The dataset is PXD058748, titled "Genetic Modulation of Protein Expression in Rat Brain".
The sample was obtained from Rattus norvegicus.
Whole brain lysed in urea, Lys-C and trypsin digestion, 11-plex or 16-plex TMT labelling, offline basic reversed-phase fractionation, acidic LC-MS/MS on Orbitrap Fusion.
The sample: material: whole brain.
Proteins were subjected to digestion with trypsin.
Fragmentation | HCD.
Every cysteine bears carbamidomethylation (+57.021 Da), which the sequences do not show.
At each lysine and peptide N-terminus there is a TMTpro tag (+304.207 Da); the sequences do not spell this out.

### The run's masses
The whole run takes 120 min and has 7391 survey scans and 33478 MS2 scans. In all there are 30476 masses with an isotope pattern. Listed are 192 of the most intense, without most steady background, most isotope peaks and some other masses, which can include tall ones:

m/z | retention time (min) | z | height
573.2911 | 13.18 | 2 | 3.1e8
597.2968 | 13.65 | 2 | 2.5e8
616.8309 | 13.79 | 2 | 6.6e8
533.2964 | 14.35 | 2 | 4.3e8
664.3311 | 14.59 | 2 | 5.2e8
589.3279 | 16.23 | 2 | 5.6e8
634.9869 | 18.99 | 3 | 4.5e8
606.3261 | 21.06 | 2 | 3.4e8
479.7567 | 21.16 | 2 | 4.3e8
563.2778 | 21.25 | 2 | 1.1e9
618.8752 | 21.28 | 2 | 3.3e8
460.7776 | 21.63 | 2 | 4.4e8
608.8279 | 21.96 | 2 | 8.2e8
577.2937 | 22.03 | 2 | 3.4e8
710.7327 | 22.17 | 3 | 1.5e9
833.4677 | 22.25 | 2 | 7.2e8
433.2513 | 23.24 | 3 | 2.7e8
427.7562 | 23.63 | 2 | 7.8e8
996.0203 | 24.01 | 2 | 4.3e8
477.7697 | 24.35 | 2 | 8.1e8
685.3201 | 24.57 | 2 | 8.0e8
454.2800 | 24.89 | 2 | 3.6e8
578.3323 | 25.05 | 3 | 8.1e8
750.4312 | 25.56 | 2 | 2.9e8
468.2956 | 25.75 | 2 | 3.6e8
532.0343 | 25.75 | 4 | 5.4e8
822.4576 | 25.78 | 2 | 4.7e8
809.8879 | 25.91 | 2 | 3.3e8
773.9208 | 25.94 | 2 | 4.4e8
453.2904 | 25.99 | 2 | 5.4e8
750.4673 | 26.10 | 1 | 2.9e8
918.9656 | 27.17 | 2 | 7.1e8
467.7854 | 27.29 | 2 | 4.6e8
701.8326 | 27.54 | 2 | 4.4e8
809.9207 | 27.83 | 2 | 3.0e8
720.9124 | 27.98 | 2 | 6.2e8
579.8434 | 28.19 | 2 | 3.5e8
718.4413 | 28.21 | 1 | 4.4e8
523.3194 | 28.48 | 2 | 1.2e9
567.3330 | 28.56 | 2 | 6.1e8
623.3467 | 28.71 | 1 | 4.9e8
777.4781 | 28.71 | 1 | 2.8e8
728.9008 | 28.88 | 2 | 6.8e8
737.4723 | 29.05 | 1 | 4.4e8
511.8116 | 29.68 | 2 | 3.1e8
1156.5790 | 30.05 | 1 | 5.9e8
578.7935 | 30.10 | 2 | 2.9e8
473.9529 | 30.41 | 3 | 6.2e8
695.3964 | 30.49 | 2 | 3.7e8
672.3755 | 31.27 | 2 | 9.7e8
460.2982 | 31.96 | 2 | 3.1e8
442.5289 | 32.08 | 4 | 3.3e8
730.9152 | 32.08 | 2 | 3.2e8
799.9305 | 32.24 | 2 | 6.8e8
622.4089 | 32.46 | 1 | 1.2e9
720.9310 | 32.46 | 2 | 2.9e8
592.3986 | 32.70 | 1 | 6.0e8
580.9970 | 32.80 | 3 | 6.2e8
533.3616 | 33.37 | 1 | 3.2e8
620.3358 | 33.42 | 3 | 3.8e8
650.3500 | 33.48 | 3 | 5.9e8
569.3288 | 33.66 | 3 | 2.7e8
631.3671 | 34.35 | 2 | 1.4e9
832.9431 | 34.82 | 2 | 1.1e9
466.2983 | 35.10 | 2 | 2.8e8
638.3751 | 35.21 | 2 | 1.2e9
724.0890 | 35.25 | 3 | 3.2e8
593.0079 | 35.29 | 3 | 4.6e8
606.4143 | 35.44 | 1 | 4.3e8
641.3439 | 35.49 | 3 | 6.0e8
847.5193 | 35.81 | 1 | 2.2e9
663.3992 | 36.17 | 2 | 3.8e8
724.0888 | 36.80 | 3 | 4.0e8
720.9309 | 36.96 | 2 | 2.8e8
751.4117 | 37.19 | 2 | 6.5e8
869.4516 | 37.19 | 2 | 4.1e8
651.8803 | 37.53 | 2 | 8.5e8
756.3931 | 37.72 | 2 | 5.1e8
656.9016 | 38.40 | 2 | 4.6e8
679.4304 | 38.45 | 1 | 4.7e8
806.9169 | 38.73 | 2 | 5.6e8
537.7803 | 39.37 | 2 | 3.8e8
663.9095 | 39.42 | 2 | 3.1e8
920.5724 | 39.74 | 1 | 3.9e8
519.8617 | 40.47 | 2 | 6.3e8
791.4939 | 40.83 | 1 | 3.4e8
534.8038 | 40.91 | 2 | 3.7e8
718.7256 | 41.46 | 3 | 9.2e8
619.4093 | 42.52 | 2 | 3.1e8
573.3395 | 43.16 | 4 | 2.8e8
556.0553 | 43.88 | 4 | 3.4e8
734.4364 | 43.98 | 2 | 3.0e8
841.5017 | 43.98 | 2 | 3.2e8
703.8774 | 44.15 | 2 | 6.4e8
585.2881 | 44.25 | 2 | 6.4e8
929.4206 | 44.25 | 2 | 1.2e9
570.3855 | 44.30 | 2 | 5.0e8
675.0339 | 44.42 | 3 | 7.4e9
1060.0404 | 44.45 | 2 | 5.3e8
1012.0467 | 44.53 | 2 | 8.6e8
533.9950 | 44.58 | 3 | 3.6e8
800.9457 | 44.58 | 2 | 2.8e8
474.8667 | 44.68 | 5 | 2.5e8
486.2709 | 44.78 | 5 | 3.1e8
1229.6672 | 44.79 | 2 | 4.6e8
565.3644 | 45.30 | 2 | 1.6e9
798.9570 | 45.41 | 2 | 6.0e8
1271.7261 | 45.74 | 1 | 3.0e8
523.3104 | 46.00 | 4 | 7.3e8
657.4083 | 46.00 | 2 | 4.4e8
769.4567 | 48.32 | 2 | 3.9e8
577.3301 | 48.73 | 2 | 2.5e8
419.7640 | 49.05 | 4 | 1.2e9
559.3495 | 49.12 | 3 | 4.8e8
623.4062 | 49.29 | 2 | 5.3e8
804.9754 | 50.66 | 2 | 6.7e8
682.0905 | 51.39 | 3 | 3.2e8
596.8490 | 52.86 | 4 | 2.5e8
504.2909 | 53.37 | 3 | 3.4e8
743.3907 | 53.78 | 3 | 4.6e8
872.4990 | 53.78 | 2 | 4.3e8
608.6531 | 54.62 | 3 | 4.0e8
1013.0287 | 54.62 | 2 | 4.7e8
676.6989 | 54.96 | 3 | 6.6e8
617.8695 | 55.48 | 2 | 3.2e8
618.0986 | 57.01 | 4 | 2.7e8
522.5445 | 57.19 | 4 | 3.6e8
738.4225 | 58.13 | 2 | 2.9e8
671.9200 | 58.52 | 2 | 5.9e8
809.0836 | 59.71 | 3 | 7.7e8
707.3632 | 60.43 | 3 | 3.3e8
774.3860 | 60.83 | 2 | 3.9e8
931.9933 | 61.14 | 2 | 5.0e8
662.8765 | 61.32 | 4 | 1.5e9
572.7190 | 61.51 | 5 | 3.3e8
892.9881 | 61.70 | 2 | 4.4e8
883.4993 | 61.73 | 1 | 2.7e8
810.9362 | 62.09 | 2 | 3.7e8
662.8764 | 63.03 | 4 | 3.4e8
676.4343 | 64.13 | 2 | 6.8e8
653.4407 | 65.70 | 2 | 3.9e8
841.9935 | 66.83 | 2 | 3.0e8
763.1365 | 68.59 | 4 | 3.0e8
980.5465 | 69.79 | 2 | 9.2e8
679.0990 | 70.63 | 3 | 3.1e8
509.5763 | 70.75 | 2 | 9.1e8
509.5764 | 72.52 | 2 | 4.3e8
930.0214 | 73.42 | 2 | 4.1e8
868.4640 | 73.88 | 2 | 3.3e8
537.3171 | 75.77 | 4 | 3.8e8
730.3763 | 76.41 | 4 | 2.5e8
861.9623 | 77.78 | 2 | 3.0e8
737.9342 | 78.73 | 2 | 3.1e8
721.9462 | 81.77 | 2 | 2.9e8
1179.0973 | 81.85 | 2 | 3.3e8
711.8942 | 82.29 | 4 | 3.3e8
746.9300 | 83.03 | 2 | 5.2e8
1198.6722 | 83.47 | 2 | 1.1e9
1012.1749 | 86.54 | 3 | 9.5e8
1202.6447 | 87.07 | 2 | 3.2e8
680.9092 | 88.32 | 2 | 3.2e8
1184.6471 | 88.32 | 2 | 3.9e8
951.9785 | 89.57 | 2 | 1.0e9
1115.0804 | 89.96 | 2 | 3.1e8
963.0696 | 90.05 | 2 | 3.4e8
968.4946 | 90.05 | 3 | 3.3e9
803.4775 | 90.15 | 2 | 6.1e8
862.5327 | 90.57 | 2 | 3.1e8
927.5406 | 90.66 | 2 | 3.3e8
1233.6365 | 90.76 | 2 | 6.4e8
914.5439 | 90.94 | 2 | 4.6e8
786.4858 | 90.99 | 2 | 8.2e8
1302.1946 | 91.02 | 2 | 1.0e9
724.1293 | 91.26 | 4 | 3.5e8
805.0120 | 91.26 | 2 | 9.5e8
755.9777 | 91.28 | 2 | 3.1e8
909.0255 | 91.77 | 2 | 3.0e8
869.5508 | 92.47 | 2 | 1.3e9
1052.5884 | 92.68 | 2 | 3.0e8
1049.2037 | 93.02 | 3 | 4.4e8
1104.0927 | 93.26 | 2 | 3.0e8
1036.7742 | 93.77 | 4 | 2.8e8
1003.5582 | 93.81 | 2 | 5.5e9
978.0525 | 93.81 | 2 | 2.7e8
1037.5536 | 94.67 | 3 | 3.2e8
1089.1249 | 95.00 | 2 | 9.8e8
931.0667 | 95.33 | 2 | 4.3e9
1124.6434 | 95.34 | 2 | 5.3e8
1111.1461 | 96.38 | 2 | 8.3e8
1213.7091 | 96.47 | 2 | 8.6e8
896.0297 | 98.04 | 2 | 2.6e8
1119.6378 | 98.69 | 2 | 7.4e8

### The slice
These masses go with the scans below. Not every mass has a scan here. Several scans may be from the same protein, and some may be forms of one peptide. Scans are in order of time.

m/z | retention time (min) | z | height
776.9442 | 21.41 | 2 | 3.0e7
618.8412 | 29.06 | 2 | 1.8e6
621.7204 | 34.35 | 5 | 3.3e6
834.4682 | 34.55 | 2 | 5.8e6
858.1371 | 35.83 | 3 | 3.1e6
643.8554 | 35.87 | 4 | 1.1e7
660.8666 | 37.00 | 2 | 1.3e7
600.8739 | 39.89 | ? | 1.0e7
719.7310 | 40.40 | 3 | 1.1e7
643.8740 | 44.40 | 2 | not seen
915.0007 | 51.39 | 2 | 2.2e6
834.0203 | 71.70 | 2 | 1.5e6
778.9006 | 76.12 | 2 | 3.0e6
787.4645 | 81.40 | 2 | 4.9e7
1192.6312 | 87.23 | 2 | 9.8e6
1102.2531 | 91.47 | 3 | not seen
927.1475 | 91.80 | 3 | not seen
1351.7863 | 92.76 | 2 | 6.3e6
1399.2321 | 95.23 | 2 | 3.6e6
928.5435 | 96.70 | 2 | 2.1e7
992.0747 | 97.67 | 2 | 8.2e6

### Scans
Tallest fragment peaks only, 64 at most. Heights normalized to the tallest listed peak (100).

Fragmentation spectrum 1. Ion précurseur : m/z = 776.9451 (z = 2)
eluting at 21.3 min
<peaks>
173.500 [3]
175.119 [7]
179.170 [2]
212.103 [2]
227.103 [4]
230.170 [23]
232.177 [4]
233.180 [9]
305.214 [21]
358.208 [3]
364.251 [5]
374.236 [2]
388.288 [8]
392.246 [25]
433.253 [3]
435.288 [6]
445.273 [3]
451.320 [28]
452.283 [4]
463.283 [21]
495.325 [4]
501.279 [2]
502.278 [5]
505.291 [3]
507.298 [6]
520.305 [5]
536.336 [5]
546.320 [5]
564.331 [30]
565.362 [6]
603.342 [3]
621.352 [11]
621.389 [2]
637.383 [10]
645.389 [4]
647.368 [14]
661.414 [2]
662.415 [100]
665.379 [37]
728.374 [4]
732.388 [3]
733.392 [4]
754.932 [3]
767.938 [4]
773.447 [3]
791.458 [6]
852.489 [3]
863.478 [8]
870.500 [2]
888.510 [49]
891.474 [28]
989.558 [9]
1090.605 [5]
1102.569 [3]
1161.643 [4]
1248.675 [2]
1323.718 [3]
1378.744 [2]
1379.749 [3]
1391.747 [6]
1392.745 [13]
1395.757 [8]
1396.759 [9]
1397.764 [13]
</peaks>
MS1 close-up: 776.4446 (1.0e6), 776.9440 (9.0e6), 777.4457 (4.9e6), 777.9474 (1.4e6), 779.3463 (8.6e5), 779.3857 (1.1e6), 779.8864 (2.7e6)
Peptide: SATTPEPNK
Probability: 99%
Source protein: Gamma-aminobutyric acid receptor subunit alpha-2 (Gabra2, P23576)
Assigned peaks: 662.415 (y3); 888.510 (y5); 665.379 (b4); 564.331 (b3); 451.320 (y1); 891.474 (b6); 392.246 (b1); 305.214 (tag ion); 463.283 (b2); 647.368 (b4-H2O); 637.383 (a4); 989.558 (y6); 863.478 (a6); 565.362 (y2); 791.458 (y4); 435.288 (a2); 546.320 (b3-H2O); 536.336 (a3); 1090.605 (y7); 364.251 (a1); 227.103 (internal PE); 1161.643 (y8); 767.938 (prec-H2O^2); 645.389 (y3-NH3); 773.447 (y4-H2O); 445.273 (b2-H2O); 1102.569 (b8); 870.500 (y5-H2O); 212.103 (internal PN)

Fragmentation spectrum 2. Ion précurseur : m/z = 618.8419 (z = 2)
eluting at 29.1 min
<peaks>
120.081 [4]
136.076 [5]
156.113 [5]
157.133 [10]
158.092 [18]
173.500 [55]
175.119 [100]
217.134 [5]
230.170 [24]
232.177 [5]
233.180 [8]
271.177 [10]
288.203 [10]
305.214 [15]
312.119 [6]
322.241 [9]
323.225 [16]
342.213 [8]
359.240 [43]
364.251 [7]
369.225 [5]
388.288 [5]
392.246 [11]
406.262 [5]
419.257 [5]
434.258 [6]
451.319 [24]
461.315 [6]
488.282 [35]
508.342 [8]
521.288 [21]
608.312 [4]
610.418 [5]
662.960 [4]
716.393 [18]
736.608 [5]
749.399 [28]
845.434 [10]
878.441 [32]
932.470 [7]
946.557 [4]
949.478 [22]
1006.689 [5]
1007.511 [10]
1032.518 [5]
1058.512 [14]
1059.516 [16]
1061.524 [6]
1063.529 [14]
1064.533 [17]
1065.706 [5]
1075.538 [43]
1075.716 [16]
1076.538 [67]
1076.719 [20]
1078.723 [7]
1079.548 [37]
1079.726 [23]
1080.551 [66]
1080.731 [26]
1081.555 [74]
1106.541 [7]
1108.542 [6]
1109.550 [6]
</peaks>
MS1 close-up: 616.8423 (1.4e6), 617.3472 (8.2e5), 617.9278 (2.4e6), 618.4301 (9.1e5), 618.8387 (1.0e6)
Peptide: SEVEEAIR
Probability: 99%
Source protein: Angiotensin-converting enzyme 2 (Ace2, Q5EGZ1)
Assigned peaks: 175.119 (y1); 359.240 (y3); 488.282 (y4); 878.441 (b5); 749.399 (b4); 949.478 (b6); 521.288 (b2); 716.393 (y6); 158.092 (y1-NH3); 305.214 (tag ion); 392.246 (b1); 845.434 (y7); 288.203 (y2); 271.177 (y2-NH3); 342.213 (y3-NH3); 364.251 (a1)

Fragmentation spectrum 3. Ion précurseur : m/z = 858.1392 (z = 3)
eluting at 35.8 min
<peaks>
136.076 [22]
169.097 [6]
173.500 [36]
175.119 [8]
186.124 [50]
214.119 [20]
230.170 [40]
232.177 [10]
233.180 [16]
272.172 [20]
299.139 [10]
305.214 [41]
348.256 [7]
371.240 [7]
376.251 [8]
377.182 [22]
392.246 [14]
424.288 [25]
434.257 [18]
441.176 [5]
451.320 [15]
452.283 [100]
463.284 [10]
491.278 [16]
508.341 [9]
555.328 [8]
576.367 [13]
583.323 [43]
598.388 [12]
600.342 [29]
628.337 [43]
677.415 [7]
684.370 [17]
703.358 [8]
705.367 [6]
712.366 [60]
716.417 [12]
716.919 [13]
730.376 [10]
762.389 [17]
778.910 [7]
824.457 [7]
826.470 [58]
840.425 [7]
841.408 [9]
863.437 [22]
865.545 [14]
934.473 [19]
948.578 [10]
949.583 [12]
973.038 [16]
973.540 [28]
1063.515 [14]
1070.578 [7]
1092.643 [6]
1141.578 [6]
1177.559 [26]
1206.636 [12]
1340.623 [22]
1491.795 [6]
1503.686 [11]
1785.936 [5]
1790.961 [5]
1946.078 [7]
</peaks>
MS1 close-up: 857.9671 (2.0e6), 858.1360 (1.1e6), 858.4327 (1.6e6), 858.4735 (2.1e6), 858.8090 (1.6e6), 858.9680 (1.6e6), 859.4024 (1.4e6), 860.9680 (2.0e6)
Peptide: EGHPVTSEPSRPEPAVFK
Probability: 90%
Source protein: Thiosulfate sulfurtransferase (Tst, P24329)
Assigned peaks: 628.337 (b3); 305.214 (tag ion); 600.342 (a3); 973.540 (y15^2 iso1); 434.257 (b1); 491.278 (b2); 973.038 (y15^2); 451.320 (y1); 865.545 (y5); 716.919 (y10^2 iso1); 598.388 (y2); 716.417 (y10^2); 463.284 (a2); 824.457 (b5); 1141.578 (b8)

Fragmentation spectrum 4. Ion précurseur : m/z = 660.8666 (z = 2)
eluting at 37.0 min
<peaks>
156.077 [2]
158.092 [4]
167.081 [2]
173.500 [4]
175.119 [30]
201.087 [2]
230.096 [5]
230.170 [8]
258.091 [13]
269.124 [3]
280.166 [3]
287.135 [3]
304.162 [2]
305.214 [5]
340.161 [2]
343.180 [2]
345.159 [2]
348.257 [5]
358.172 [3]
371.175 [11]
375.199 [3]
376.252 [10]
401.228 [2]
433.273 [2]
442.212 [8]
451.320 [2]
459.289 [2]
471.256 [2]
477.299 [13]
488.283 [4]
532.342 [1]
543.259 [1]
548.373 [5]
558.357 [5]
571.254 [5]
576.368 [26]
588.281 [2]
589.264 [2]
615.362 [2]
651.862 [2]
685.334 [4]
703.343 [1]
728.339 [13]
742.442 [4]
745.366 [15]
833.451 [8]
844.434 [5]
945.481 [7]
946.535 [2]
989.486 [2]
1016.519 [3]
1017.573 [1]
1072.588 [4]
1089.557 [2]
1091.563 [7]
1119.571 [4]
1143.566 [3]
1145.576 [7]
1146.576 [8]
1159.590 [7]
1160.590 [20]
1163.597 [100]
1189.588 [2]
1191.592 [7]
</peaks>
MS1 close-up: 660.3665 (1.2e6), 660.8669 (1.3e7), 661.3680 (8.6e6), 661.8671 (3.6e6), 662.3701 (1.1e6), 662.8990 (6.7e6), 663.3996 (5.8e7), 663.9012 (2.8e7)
Peptide: ATVPCLAER
Probability: 99%
Source protein: Interferon-induced GTP-binding protein Mx2 (Mx2, P18589) (or a close relative)
Assigned peaks: 175.119 (y1); 576.368 (b3); 745.366 (y6); 477.299 (b2); 728.339 (y6-NH3); 371.175 (internal PCL); 376.252 (b1); 442.212 (internal PCLA); 833.451 (b5); 945.481 (y8); 571.254 (internal PCLAE); 558.357 (b3-H2O); 305.214 (tag ion); 548.373 (a3); 844.434 (y7); 348.257 (a1); 158.092 (y1-NH3); 488.283 (y4); 287.135 (y2-NH3); 375.199 (y3); 358.172 (y3-NH3); 459.289 (b2-H2O); 304.162 (y2); 471.256 (y4-NH3); 345.159 (internal CLA); 651.862 (prec-H2O^2); 946.535 (b6); 1017.573 (b7)

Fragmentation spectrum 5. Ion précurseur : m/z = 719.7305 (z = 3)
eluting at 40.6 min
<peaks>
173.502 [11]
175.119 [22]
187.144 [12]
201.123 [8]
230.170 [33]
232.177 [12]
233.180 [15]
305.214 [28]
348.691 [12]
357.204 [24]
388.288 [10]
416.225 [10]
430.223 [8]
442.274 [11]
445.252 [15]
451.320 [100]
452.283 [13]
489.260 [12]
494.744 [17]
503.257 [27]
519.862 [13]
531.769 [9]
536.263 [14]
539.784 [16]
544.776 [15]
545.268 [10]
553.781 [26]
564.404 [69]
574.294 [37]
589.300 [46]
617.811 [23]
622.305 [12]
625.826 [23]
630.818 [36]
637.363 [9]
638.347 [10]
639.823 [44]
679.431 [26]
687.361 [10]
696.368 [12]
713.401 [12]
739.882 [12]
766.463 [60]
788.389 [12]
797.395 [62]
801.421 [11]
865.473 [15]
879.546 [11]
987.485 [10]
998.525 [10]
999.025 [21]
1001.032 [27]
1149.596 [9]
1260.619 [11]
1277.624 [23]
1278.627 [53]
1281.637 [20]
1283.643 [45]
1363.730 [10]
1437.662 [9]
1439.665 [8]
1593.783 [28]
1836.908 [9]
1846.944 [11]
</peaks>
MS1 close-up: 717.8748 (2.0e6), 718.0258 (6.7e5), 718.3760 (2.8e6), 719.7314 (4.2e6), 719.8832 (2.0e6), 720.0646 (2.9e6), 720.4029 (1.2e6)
Peptide: HRDYETATLSDIK
Probability: 99%
Source protein: Alpha-actinin-4 (Actn4, Q9QXQ0)
Assigned peaks: 451.320 (y1); 564.404 (y2); 797.395 (b11^2); 766.463 (y4); 589.300 (b7^2); 639.823 (b8^2); 630.818 (b8-H2O^2); 305.214 (tag ion); 1593.783 (b11); 503.257 (b5^2); 553.781 (b6^2); 679.431 (y3); 357.204 (b3^2); 494.744 (b5-NH3^2); 544.776 (b6-H2O^2); 696.368 (b9^2); 713.401 (b3); 788.389 (b11-H2O^2); 348.691 (b3-NH3^2); 739.882 (b10^2); 879.546 (y5); 1260.619 (b8-H2O); 442.274 (b1); 687.361 (b9-H2O^2); 545.268 (b6-NH3^2); 201.123 (internal LS); 430.223 (b4-NH3^2)

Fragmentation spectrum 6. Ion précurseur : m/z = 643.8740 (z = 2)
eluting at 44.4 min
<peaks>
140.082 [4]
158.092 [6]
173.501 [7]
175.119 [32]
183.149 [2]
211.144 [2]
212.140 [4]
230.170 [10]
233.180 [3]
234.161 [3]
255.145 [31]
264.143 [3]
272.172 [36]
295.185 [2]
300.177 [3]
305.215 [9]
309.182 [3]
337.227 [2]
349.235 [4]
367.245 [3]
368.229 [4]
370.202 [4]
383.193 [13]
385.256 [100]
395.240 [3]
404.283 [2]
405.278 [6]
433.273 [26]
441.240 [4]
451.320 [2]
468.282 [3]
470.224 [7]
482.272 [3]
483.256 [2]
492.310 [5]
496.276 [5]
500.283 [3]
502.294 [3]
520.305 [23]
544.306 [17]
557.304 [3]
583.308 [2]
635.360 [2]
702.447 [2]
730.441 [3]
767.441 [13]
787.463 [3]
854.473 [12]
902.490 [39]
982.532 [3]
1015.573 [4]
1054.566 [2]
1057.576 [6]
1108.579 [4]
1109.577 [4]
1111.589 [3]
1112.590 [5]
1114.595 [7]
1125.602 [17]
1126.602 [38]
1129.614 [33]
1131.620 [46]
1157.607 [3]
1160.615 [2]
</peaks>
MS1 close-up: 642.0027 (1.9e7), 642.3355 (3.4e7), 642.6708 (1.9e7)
Peptide: QSPLGDIPR
Probability: 99%
Source protein: Neurocan core protein (Ncan, P55067)
Assigned peaks: 385.256 (y3); 902.490 (b6); 272.172 (y2); 175.119 (y1); 255.145 (y2-NH3); 433.273 (b1); 520.305 (b2); 767.441 (y7); 383.193 (internal PLGD); 854.473 (y8); 305.215 (tag ion); 405.278 (a1); 158.092 (y1-NH3); 496.276 (internal PLGDI); 492.310 (a2); 1015.573 (b7); 368.229 (y3-NH3); 502.294 (b2-H2O); 557.304 (y5); 367.245 (y3-H2O); 482.272 (y4-H2O); 500.283 (y4); 787.463 (b5); 730.441 (b4); 211.144 (internal PL); 702.447 (a4); 183.149 (internal PL-CO); 483.256 (y4-NH3); 635.360 (prec-NH3^2)

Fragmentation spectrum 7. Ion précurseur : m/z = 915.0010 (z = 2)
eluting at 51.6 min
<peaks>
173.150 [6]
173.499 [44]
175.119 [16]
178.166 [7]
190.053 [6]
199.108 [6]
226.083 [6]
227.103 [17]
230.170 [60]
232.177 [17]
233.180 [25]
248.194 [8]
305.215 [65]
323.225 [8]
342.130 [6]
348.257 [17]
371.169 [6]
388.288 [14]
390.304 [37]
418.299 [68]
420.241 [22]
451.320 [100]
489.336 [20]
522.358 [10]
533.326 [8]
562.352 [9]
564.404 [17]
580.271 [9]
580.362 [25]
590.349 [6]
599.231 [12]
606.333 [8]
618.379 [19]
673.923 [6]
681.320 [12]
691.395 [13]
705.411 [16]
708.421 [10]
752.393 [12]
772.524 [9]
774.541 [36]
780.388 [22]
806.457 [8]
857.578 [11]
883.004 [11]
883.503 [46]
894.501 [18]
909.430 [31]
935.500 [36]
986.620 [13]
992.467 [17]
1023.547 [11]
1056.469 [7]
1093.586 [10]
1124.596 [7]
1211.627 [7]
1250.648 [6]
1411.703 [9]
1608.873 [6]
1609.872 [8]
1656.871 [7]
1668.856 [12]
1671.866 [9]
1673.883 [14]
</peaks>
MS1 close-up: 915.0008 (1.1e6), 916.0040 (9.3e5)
Peptide: IAESTEWQEK
Probability: 99%
Source protein: Golgin B1 (Golgb1, G3V6A8)
Assigned peaks: 451.320 (y1); 418.299 (b1); 305.215 (tag ion); 390.304 (a1); 935.500 (b6); 580.362 (y2); 489.336 (b2); 618.379 (b3); 894.501 (y4); 705.411 (b4); 691.395 (y3-NH3); 1023.547 (y5); 708.421 (y3); 1411.703 (y9); 562.352 (y2-H2O); 806.457 (b5); 1124.596 (y6); 1211.627 (y7)
Probably mixed in: DCTVEM[Oxidation]PILK, 2+, precursor 915.50. Ions: 564.404 (y2); 580.271 (b2); 681.320 (b3); 774.541 (y4); 780.388 (b4); 909.430 (b5); 1056.469 (b6)

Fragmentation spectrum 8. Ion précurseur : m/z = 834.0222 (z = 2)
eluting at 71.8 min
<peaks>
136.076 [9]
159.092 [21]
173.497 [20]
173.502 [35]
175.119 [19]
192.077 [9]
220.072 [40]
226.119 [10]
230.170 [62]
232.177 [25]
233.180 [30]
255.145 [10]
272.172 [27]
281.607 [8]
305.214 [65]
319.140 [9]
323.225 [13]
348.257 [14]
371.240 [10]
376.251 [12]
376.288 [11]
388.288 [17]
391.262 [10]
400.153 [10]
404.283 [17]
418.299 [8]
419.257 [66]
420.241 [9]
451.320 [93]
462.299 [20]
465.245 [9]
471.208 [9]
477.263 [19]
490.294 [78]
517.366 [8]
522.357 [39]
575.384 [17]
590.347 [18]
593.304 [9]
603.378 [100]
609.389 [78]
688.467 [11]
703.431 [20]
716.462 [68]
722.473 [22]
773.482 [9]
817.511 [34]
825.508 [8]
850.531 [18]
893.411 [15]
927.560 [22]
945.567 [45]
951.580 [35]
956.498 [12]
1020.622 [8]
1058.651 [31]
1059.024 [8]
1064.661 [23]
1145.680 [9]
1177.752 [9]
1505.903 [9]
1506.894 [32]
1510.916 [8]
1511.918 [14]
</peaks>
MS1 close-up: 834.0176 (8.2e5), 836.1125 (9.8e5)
Peptide: NALLTQISAK
Probability: 99%
Source protein: Golgin B1 (Golgb1, G3V6A8)
Assigned peaks: 603.378 (b3); 451.320 (y1); 490.294 (b2); 609.389 (y3); 716.462 (b4); 419.257 (b1); 305.214 (tag ion); 945.567 (b6); 522.357 (y2); 951.580 (y6); 817.511 (b5); 1058.651 (b7); 1064.661 (y7); 722.473 (y4); 927.560 (b6-H2O); 462.299 (a2); 850.531 (y5); 575.384 (a3); 688.467 (a4); 391.262 (a1); 1177.752 (y8); 1145.680 (b8); 825.508 (prec-NH3^2)

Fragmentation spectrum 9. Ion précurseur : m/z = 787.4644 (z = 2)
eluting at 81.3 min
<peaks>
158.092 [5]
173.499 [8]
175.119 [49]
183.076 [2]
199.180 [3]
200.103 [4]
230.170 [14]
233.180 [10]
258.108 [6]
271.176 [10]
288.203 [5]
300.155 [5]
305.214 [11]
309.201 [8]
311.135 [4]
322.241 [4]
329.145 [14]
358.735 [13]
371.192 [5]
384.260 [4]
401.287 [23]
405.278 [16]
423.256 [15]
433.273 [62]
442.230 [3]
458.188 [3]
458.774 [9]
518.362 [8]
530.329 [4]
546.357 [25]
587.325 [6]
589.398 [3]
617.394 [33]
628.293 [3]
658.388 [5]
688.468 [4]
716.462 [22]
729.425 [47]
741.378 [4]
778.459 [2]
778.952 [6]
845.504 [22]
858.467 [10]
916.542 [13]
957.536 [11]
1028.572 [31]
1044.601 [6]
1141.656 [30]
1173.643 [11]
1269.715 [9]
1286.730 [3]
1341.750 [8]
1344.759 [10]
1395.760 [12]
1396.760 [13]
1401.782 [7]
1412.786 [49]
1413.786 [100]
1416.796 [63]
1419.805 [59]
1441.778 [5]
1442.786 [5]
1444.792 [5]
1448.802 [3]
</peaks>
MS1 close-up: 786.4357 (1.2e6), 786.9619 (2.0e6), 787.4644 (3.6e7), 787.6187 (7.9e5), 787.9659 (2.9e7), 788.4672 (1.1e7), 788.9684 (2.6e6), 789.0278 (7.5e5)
Peptide: QIAVEAQEILR
Probability: 99%
Source protein: Flotillin-2 (Flot2, Q9Z2S9)
Assigned peaks: 433.273 (b1); 175.119 (y1); 729.425 (y6); 617.394 (b3); 1028.572 (y9); 1141.656 (y10); 546.357 (b2); 401.287 (y3); 845.504 (b5); 716.462 (b4); 405.278 (a1); 329.145 (internal EAQ); 916.542 (b6); 957.536 (y8); 1173.643 (b8); 305.214 (tag ion); 271.176 (y2-NH3); 858.467 (y7); 518.362 (a2); 778.952 (prec-NH3^2); 1044.601 (b7); 258.108 (internal QE); 288.203 (y2); 658.388 (y5); 371.192 (internal QEI); 158.092 (y1-NH3); 300.155 (internal AVE); 200.103 (internal AQ); 384.260 (y3-NH3); 311.135 (internal EAQ-H2O); 530.329 (y4); 688.468 (a4); 1286.730 (b9); 458.188 (internal EAQE); 442.230 (internal AQEI); 589.398 (a3); 778.459 (prec-H2O^2)

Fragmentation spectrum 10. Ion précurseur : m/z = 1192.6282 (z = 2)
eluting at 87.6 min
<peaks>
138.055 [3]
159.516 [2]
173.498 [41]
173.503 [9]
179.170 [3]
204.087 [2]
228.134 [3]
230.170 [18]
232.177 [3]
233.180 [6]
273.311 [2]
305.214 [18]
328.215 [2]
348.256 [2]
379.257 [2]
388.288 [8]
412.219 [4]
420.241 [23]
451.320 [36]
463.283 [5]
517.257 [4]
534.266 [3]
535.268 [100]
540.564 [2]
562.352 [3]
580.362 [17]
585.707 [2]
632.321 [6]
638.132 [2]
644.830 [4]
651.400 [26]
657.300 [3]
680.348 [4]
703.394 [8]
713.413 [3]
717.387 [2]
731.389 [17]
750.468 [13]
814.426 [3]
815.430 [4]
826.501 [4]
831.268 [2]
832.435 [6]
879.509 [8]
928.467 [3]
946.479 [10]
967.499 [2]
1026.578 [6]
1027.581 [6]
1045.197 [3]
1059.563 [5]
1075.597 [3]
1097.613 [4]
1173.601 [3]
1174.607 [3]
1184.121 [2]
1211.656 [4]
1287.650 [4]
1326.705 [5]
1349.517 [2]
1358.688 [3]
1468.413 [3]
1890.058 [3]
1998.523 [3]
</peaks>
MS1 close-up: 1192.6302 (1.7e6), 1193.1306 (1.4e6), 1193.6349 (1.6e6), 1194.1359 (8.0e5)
Peptide: DDPVTNLNNAFEVAEK
Probability: 99%
Source protein: Alpha-actinin-4 (Actn4, Q9QXQ0)
Assigned peaks: 535.268 (b2); 451.320 (y1); 651.400 (y3); 420.241 (b1); 305.214 (tag ion); 580.362 (y2); 731.389 (b4); 750.468 (y4); 946.479 (b6); 703.394 (a4); 879.509 (y5); 1027.581 (y6 iso1); 1026.578 (y6); 632.321 (b3); 832.435 (b5); 1059.563 (b7); 1287.650 (b9); 517.257 (b2-H2O); 412.219 (internal PVTN); 1097.613 (y7); 1211.656 (y8); 814.426 (b5-H2O); 1358.688 (b10); 1174.607 (b8 iso1); 228.134 (internal NL); 562.352 (y2-H2O); 928.467 (b6-H2O); 1173.601 (b8); 1184.121 (prec-NH3^2)

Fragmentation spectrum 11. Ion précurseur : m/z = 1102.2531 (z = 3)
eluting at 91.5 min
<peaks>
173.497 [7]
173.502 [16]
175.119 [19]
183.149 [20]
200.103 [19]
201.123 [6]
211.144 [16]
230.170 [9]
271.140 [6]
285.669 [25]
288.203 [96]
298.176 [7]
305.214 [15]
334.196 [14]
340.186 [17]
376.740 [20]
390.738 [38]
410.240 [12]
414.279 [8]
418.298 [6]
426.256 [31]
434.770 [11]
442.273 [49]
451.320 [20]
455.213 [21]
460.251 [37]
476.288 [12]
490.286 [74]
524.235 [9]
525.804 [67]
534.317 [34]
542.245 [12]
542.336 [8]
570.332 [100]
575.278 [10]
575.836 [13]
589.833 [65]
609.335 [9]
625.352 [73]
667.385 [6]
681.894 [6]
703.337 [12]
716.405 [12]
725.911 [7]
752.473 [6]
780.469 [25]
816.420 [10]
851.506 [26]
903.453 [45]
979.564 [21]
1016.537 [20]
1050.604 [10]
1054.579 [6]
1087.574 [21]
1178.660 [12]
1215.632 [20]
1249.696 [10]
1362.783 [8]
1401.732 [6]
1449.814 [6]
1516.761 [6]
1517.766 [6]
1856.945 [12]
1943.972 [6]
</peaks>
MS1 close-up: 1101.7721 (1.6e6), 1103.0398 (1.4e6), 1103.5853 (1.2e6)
Peptide: HQPLAQAQALSPLEDSVQAISLQDGDLR
Probability: 99%
Source protein: Reduced folate transporter (Slc19a1, Q62866)
Assigned peaks: 570.332 (b2); 288.203 (y2); 490.286 (b6^2); 625.352 (b9^2); 525.804 (b7^2); 589.833 (b8^2); 442.273 (b1); 903.453 (y8); 390.738 (b4^2); 460.251 (y4); 426.256 (b5^2); 851.506 (b5); 285.669 (b2^2); 780.469 (b4); 455.213 (internal PLED); 1087.574 (y10); 979.564 (b6); 183.149 (internal PL-CO); 1016.537 (y9); 1215.632 (y11); 175.119 (y1); 200.103 (internal AQ); 340.186 (internal PLE); 211.144 (internal PL); 305.214 (tag ion); 334.196 (b3^2); 716.405 (b11-H2O^2); 1178.660 (b8); 703.337 (y6); 542.245 (internal PLEDS); 410.240 (internal QPLA); 1050.604 (b7); 816.420 (y7); 575.278 (y5); 1249.696 (b9); 609.335 (internal PLAQAQ); 542.336 (a2); 414.279 (a1); 1362.783 (b10); 298.176 (internal LSP); 681.894 (b10^2); 271.140 (internal AQA); 1401.732 (y13); 752.473 (a4); 1517.766 (y14 iso1); 1449.814 (b11); 667.385 (b3); 1516.761 (y14); 201.123 (internal LS)

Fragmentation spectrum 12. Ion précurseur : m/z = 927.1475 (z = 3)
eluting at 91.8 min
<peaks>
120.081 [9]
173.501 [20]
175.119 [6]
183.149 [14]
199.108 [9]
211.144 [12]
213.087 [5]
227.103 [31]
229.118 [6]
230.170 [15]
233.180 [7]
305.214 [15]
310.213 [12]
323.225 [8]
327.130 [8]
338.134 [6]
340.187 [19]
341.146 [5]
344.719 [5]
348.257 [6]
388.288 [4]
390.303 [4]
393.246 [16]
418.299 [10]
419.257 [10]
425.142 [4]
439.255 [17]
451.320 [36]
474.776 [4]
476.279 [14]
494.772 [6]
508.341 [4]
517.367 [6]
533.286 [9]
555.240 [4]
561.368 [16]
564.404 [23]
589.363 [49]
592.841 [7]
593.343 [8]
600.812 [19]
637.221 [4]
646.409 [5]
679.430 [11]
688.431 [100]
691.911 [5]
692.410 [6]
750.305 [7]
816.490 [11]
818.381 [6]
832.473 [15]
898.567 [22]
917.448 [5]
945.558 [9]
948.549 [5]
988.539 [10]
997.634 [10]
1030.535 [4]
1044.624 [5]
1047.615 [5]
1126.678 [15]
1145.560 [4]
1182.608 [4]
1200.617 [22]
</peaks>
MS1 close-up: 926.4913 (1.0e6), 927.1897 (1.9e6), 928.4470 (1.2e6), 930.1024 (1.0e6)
Peptide: LVEEGIVSPNDLDLVM[Oxidation]SDGLGMR
Probability: 90%
Source protein: Lambda-crystallin homolog (Cryl1, Q811X6)
Assigned peaks: 832.473 (b5); 305.214 (tag ion); 418.299 (b1); 945.558 (b6); 533.286 (y5); 818.381 (y8-CH4SO); 175.119 (y1); 517.367 (b2); 1044.624 (b7); 646.409 (b3); 917.448 (y9-CH4SO); 1030.535 (y10-CH4SO); 1145.560 (y11-CH4SO); 390.303 (a1)

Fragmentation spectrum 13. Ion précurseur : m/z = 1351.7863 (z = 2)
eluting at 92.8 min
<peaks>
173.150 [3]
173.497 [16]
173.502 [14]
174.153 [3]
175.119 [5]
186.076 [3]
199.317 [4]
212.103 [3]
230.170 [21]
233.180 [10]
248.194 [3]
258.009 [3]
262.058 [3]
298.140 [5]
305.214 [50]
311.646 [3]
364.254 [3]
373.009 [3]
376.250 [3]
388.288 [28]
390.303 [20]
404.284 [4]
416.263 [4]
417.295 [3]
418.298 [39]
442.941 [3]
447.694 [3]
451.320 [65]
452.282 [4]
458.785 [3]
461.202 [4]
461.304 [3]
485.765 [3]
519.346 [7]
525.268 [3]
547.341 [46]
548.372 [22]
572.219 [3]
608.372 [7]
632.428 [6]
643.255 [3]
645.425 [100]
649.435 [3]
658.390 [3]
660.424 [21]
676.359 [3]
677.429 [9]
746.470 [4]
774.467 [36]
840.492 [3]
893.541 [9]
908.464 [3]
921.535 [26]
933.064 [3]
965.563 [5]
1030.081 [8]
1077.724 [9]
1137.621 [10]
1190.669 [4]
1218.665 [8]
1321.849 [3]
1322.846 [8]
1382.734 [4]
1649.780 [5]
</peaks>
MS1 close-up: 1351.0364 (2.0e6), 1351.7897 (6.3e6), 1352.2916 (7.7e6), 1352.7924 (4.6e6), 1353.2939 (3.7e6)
Peptide: IEINFPAEYPFKPPK
Probability: 99%
Source protein: Ubiquitin-conjugating enzyme E2L 3 (Ube2l3, A0ABK0LLL1)
Assigned peaks: 645.425 (y3); 451.320 (y1); 305.214 (tag ion); 547.341 (b2); 418.298 (b1); 774.467 (b4); 921.535 (b5); 548.372 (y2); 660.424 (b3); 390.303 (a1); 677.429 (internal PFK); 893.541 (a5); 1077.724 (y4); 1218.665 (b8); 519.346 (a2); 632.428 (a3); 298.140 (internal PAE); 461.202 (internal PAEY); 1190.669 (a8); 746.470 (a4); 1321.849 (y6); 840.492 (internal YPFK)

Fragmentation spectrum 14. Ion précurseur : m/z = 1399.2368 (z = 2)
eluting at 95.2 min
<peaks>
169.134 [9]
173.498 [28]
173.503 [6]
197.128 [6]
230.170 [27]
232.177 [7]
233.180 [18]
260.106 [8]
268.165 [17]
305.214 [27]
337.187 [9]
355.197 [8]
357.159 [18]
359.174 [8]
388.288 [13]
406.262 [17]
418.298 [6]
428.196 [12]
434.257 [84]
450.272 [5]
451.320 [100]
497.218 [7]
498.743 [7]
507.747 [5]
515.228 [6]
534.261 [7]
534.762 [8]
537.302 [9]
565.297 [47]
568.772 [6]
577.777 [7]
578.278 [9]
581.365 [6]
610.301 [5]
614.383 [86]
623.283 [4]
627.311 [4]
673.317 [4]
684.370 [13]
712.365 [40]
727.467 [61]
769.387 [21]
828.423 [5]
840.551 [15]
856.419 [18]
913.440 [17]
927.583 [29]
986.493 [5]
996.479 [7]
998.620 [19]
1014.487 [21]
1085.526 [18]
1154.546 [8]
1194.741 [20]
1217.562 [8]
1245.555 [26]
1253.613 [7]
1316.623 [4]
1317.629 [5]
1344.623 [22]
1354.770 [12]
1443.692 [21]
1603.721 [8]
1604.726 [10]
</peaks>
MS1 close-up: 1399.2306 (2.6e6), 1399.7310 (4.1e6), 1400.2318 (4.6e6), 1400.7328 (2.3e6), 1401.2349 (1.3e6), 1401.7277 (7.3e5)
Peptide: EMFGSGTACVVCPVASILYK
Probability: 99%
Source protein: Branched-chain-amino-acid aminotransferase, cytosolic (Bcat1, P54690)
Assigned peaks: 451.320 (y1); 614.383 (y2); 434.257 (b1); 727.467 (y3); 565.297 (b2); 712.365 (b3); 927.583 (y5); 305.214 (tag ion); 1245.555 (b9); 1344.623 (b10); 1014.487 (b7); 1443.692 (b11); 769.387 (b4); 1194.741 (y8); 998.620 (y6); 357.159 (internal VCP); 856.419 (b5); 1085.526 (b8); 268.165 (internal PVA); 406.262 (a1); 913.440 (b6); 840.551 (y4); 684.370 (a3); 1354.770 (y9); 428.196 (internal CPVA); 1604.726 (b12 iso1); 169.134 (internal PV-CO); 537.302 (a2); 1217.562 (a9); 359.174 (internal CVV); 355.197 (internal PVAS); 260.106 (internal CV); 1603.721 (b12); 996.479 (b7-H2O); 197.128 (internal PV); 581.365 (internal PVASIL); 986.493 (a7); 1317.629 (a10 iso1); 828.423 (a5); 1316.623 (a10)

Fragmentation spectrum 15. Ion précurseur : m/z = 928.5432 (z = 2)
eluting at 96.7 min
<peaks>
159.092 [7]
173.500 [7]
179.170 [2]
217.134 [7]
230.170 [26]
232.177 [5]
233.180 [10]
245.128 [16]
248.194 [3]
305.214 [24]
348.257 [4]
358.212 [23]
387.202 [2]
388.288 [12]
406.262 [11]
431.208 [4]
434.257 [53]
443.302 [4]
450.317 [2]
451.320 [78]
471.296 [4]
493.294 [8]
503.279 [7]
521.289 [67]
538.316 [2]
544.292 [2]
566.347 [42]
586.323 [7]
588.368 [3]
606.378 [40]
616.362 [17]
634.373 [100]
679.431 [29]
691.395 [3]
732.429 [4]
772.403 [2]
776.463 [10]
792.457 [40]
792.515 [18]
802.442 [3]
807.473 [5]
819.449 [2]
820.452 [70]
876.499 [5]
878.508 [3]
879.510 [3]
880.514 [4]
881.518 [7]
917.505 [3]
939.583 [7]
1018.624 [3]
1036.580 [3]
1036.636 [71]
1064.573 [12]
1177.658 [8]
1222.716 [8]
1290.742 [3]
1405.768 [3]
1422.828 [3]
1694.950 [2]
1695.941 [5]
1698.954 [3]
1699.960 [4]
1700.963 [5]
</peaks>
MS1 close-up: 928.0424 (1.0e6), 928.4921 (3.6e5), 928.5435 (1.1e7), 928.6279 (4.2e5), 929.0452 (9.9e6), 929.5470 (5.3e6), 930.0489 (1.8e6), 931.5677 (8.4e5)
Peptide: ESLWPFLIDK
Probability: 99%
Source protein: Methionine adenosyltransferase 2 subunit beta (Mat2b, Q5U2R0)
Assigned peaks: 634.373 (b3); 451.320 (y1); 1036.636 (y6); 820.452 (b4); 521.289 (b2); 434.257 (b1); 566.347 (y2); 792.457 (a4); 606.378 (a3); 679.431 (y3); 305.214 (tag ion); 358.212 (internal PFL); 792.515 (y4); 616.362 (b3-H2O); 245.128 (internal PF); 1064.573 (b6); 406.262 (a1); 1222.716 (y7); 493.294 (a2); 1177.658 (b7); 939.583 (y5); 217.134 (internal PF-CO); 503.279 (b2-H2O); 159.092 (imm W); 586.323 (internal PFLID); 471.296 (internal PFLI); 431.208 (internal WPF); 1036.580 (a6); 1290.742 (b8); 917.505 (b5); 802.442 (b4-H2O); 1422.828 (y9); 1405.768 (b9); 1018.624 (y6-H2O); 544.292 (internal LWPF); 387.202 (internal SLW)

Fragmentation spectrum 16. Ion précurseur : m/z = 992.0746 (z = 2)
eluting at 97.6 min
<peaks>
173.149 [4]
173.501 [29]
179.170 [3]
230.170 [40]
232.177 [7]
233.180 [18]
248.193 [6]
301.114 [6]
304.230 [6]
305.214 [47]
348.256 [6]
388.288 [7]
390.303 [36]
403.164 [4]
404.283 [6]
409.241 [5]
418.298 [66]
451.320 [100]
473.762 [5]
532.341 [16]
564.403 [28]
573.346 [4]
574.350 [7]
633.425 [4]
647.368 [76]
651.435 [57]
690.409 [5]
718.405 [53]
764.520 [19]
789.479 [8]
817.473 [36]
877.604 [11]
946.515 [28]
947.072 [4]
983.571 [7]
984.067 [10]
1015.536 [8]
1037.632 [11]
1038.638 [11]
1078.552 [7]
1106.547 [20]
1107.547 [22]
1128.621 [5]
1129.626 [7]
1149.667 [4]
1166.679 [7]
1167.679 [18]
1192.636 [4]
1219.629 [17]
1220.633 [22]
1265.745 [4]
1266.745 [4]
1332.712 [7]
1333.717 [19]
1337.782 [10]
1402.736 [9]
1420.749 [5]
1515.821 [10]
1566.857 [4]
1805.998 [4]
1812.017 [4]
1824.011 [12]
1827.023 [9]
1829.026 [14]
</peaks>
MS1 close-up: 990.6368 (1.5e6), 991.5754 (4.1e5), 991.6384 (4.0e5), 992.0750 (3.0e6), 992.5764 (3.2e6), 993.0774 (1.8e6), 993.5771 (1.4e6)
Peptide: INDAVECLLSLK
Probability: 99%
Source protein: Bifunctional glutamate/proline--tRNA ligase (Eprs1, A0A8I6GJ92)
Assigned peaks: 451.320 (y1); 647.368 (b3); 418.298 (b1); 651.435 (y3); 718.405 (b4); 305.214 (tag ion); 817.473 (b5); 390.303 (a1); 564.403 (y2); 946.515 (b6); 1220.633 (b8 iso1); 1107.547 (b7 iso1); 1106.547 (b7); 764.520 (y4); 1219.629 (b8); 532.341 (b2); 877.604 (y5); 1038.638 (y6 iso1); 1037.632 (y6); 984.067 (prec-NH3^2 iso1); 789.479 (a5); 1332.712 (b9); 1078.552 (a7); 983.571 (prec-NH3^2); 1166.679 (y7); 301.114 (internal NDA); 690.409 (a4); 1266.745 (y8 iso1); 403.164 (internal ECL); 1265.745 (y8); 633.425 (y3-H2O)

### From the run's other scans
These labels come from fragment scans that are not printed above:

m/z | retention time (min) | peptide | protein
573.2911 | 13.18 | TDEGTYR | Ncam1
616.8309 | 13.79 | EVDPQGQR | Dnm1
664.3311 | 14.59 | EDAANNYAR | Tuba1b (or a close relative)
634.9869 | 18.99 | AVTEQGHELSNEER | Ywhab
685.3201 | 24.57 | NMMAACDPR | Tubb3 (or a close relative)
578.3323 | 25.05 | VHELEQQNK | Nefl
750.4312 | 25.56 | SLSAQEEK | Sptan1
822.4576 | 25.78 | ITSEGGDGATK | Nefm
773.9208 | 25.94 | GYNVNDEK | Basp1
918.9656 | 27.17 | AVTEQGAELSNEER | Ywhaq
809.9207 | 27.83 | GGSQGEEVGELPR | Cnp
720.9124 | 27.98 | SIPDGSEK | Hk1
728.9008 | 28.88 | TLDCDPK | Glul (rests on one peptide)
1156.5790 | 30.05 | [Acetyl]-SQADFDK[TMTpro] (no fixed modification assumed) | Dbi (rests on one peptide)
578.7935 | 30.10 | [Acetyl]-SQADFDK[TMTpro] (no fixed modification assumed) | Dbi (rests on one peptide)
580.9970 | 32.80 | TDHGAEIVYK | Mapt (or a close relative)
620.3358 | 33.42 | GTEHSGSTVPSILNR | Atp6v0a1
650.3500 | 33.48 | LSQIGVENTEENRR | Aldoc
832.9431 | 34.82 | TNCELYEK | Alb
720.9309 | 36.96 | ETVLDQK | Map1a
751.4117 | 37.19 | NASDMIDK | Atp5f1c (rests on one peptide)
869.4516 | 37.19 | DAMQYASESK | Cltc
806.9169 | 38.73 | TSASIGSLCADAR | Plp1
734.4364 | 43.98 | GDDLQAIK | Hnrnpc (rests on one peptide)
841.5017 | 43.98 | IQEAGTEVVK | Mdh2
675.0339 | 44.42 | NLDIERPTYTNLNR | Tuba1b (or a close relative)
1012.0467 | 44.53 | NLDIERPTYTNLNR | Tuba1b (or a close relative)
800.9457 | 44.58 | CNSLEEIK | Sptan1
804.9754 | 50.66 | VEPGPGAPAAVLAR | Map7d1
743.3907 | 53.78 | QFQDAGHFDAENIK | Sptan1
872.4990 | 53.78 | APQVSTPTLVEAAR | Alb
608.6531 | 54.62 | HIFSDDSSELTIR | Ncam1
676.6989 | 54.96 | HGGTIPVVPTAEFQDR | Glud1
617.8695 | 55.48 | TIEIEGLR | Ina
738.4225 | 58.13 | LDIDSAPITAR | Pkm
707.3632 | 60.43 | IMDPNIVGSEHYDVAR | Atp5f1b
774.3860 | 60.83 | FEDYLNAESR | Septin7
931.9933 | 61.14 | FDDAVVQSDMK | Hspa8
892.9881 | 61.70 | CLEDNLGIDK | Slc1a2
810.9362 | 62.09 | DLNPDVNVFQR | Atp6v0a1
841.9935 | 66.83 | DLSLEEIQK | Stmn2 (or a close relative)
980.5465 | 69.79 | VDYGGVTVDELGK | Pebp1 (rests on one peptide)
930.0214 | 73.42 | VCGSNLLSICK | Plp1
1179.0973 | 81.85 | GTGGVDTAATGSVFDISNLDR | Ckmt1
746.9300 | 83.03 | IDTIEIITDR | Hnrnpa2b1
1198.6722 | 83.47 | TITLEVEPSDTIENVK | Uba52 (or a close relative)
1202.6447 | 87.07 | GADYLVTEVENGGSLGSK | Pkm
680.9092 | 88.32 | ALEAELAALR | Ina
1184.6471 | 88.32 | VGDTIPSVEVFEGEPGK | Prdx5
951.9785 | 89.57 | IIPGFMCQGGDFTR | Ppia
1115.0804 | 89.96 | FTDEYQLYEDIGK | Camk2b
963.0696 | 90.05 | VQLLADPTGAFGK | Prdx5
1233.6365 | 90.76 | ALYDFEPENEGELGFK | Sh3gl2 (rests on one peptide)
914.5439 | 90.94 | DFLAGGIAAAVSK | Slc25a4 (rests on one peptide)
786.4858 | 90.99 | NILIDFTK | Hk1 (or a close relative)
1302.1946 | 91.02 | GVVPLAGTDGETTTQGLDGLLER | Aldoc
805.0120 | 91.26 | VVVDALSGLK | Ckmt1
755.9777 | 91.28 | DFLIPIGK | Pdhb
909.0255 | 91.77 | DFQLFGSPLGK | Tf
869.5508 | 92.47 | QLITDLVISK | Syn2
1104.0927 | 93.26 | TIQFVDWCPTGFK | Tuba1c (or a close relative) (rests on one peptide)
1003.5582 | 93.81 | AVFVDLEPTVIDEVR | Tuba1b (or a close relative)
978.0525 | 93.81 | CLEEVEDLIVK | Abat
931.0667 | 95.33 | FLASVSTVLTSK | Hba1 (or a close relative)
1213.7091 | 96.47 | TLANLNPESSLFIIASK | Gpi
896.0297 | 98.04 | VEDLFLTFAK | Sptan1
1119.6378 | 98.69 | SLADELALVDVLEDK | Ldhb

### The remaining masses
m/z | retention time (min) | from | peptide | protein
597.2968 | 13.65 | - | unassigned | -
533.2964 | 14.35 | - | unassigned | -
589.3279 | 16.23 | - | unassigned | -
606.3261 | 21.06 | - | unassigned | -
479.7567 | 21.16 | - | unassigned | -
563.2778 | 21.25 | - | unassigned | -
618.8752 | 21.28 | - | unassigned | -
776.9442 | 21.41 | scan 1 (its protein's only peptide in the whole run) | SATTPEPNK | Gabra2 (rests on one peptide)
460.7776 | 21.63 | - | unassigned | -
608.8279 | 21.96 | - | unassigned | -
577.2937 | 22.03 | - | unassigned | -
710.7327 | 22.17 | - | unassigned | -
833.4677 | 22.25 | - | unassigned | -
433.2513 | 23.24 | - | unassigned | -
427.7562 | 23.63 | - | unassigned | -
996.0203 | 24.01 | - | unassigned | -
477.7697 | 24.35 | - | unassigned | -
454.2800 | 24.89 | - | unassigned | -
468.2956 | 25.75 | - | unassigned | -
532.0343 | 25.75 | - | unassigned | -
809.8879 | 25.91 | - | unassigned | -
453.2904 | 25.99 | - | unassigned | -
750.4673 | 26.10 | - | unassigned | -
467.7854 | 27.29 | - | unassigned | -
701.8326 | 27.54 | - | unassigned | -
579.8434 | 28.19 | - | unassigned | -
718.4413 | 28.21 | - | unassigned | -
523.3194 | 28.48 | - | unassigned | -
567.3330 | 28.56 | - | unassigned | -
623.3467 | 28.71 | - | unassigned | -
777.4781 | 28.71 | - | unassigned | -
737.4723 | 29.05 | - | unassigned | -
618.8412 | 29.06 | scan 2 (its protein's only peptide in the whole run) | SEVEEAIR | Ace2 (rests on one peptide)
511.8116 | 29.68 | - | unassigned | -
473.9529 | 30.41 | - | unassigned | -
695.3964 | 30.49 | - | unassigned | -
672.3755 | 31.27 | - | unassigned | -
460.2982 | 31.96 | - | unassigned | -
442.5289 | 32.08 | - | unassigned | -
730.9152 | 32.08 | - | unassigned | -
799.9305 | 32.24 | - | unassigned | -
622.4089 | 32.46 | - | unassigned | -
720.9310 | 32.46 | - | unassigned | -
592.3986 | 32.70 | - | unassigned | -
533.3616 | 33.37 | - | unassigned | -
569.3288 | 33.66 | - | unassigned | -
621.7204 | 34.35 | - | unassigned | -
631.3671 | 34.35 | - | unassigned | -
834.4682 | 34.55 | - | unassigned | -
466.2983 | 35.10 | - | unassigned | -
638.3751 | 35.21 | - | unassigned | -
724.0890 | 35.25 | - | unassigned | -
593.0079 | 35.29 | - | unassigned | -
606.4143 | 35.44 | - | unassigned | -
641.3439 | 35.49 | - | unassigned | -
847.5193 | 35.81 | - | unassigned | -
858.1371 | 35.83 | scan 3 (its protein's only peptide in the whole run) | EGHPVTSEPSRPEPAVFK | Tst (rests on one peptide)
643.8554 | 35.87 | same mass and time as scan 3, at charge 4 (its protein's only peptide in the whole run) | EGHPVTSEPSRPEPAVFK | Tst (rests on one peptide)
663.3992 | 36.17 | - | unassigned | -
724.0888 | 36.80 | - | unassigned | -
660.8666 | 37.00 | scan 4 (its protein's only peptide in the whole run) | ATVPCLAER | Mx2 (or a close relative) (rests on one peptide)
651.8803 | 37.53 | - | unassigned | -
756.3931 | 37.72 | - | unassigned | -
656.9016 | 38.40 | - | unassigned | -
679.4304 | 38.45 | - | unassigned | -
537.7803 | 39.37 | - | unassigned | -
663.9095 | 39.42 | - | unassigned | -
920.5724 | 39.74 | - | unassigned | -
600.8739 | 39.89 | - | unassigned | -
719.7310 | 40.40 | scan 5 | HRDYETATLSDIK | Actn4
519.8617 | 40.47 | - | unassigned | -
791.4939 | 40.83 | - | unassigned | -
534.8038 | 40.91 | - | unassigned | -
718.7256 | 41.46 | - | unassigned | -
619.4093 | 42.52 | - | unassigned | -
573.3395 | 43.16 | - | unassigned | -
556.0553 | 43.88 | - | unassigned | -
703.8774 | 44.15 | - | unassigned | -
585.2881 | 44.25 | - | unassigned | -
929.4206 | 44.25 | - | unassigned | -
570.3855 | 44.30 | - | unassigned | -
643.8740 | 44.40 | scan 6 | QSPLGDIPR | Ncan
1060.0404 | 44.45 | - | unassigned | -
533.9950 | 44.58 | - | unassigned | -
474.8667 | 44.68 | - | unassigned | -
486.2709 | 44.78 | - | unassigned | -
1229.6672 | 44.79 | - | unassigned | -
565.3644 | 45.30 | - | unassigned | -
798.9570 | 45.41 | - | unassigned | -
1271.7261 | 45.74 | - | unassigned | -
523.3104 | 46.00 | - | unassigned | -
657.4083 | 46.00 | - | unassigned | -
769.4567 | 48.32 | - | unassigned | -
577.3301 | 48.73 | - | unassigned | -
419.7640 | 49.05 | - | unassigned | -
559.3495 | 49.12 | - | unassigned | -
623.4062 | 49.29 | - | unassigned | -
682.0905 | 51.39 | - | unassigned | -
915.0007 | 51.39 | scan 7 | IAESTEWQEK | Golgb1
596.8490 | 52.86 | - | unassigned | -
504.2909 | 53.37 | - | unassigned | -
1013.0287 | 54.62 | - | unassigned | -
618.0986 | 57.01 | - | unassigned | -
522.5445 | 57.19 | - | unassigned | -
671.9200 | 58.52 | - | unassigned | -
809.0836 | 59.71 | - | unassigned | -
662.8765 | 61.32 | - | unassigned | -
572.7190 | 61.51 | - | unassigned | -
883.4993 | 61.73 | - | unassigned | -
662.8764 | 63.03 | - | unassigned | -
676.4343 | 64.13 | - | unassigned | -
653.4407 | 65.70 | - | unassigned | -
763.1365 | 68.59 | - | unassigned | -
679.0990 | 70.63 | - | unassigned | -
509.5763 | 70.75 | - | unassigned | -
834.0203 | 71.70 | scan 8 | NALLTQISAK | Golgb1
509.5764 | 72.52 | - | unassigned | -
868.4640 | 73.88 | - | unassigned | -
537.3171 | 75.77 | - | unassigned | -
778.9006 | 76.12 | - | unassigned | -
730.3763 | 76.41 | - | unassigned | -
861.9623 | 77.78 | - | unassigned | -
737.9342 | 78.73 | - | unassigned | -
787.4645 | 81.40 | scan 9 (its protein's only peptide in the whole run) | QIAVEAQEILR | Flot2 (rests on one peptide)
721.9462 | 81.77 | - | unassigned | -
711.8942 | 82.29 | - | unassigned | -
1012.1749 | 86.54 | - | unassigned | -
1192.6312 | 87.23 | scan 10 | DDPVTNLNNAFEVAEK | Actn4
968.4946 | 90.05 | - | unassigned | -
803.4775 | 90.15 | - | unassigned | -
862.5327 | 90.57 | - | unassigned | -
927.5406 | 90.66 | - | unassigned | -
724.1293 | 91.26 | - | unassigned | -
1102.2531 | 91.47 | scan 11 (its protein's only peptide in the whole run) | HQPLAQAQALSPLEDSVQAISLQDGDLR | Slc19a1 (rests on one peptide)
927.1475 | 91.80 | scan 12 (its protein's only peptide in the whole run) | LVEEGIVSPNDLDLVM[Oxidation]SDGLGMR | Cryl1 (rests on one peptide)
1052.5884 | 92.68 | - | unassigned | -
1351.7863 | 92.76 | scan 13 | IEINFPAEYPFKPPK | Ube2l3
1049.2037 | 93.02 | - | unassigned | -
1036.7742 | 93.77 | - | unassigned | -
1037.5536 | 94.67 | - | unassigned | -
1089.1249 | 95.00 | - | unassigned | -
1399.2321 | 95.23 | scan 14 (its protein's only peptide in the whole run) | EMFGSGTACVVCPVASILYK | Bcat1 (rests on one peptide)
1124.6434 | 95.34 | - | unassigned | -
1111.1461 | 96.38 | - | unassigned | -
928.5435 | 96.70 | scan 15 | ESLWPFLIDK | Mat2b
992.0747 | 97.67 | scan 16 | INDAVECLLSLK | Eprs1

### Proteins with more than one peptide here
- Scans 5 and 10: 2 peptides of Alpha-actinin-4 (Actn4, Q9QXQ0). These scans cover residues 218-233 and 438-450 of its 911 residues.
- Scans 7 and 8: 2 peptides of Golgin B1 (Golgb1, G3V6A8). These scans cover residues 1576-1585 and 1848-1857 of its 3228 residues.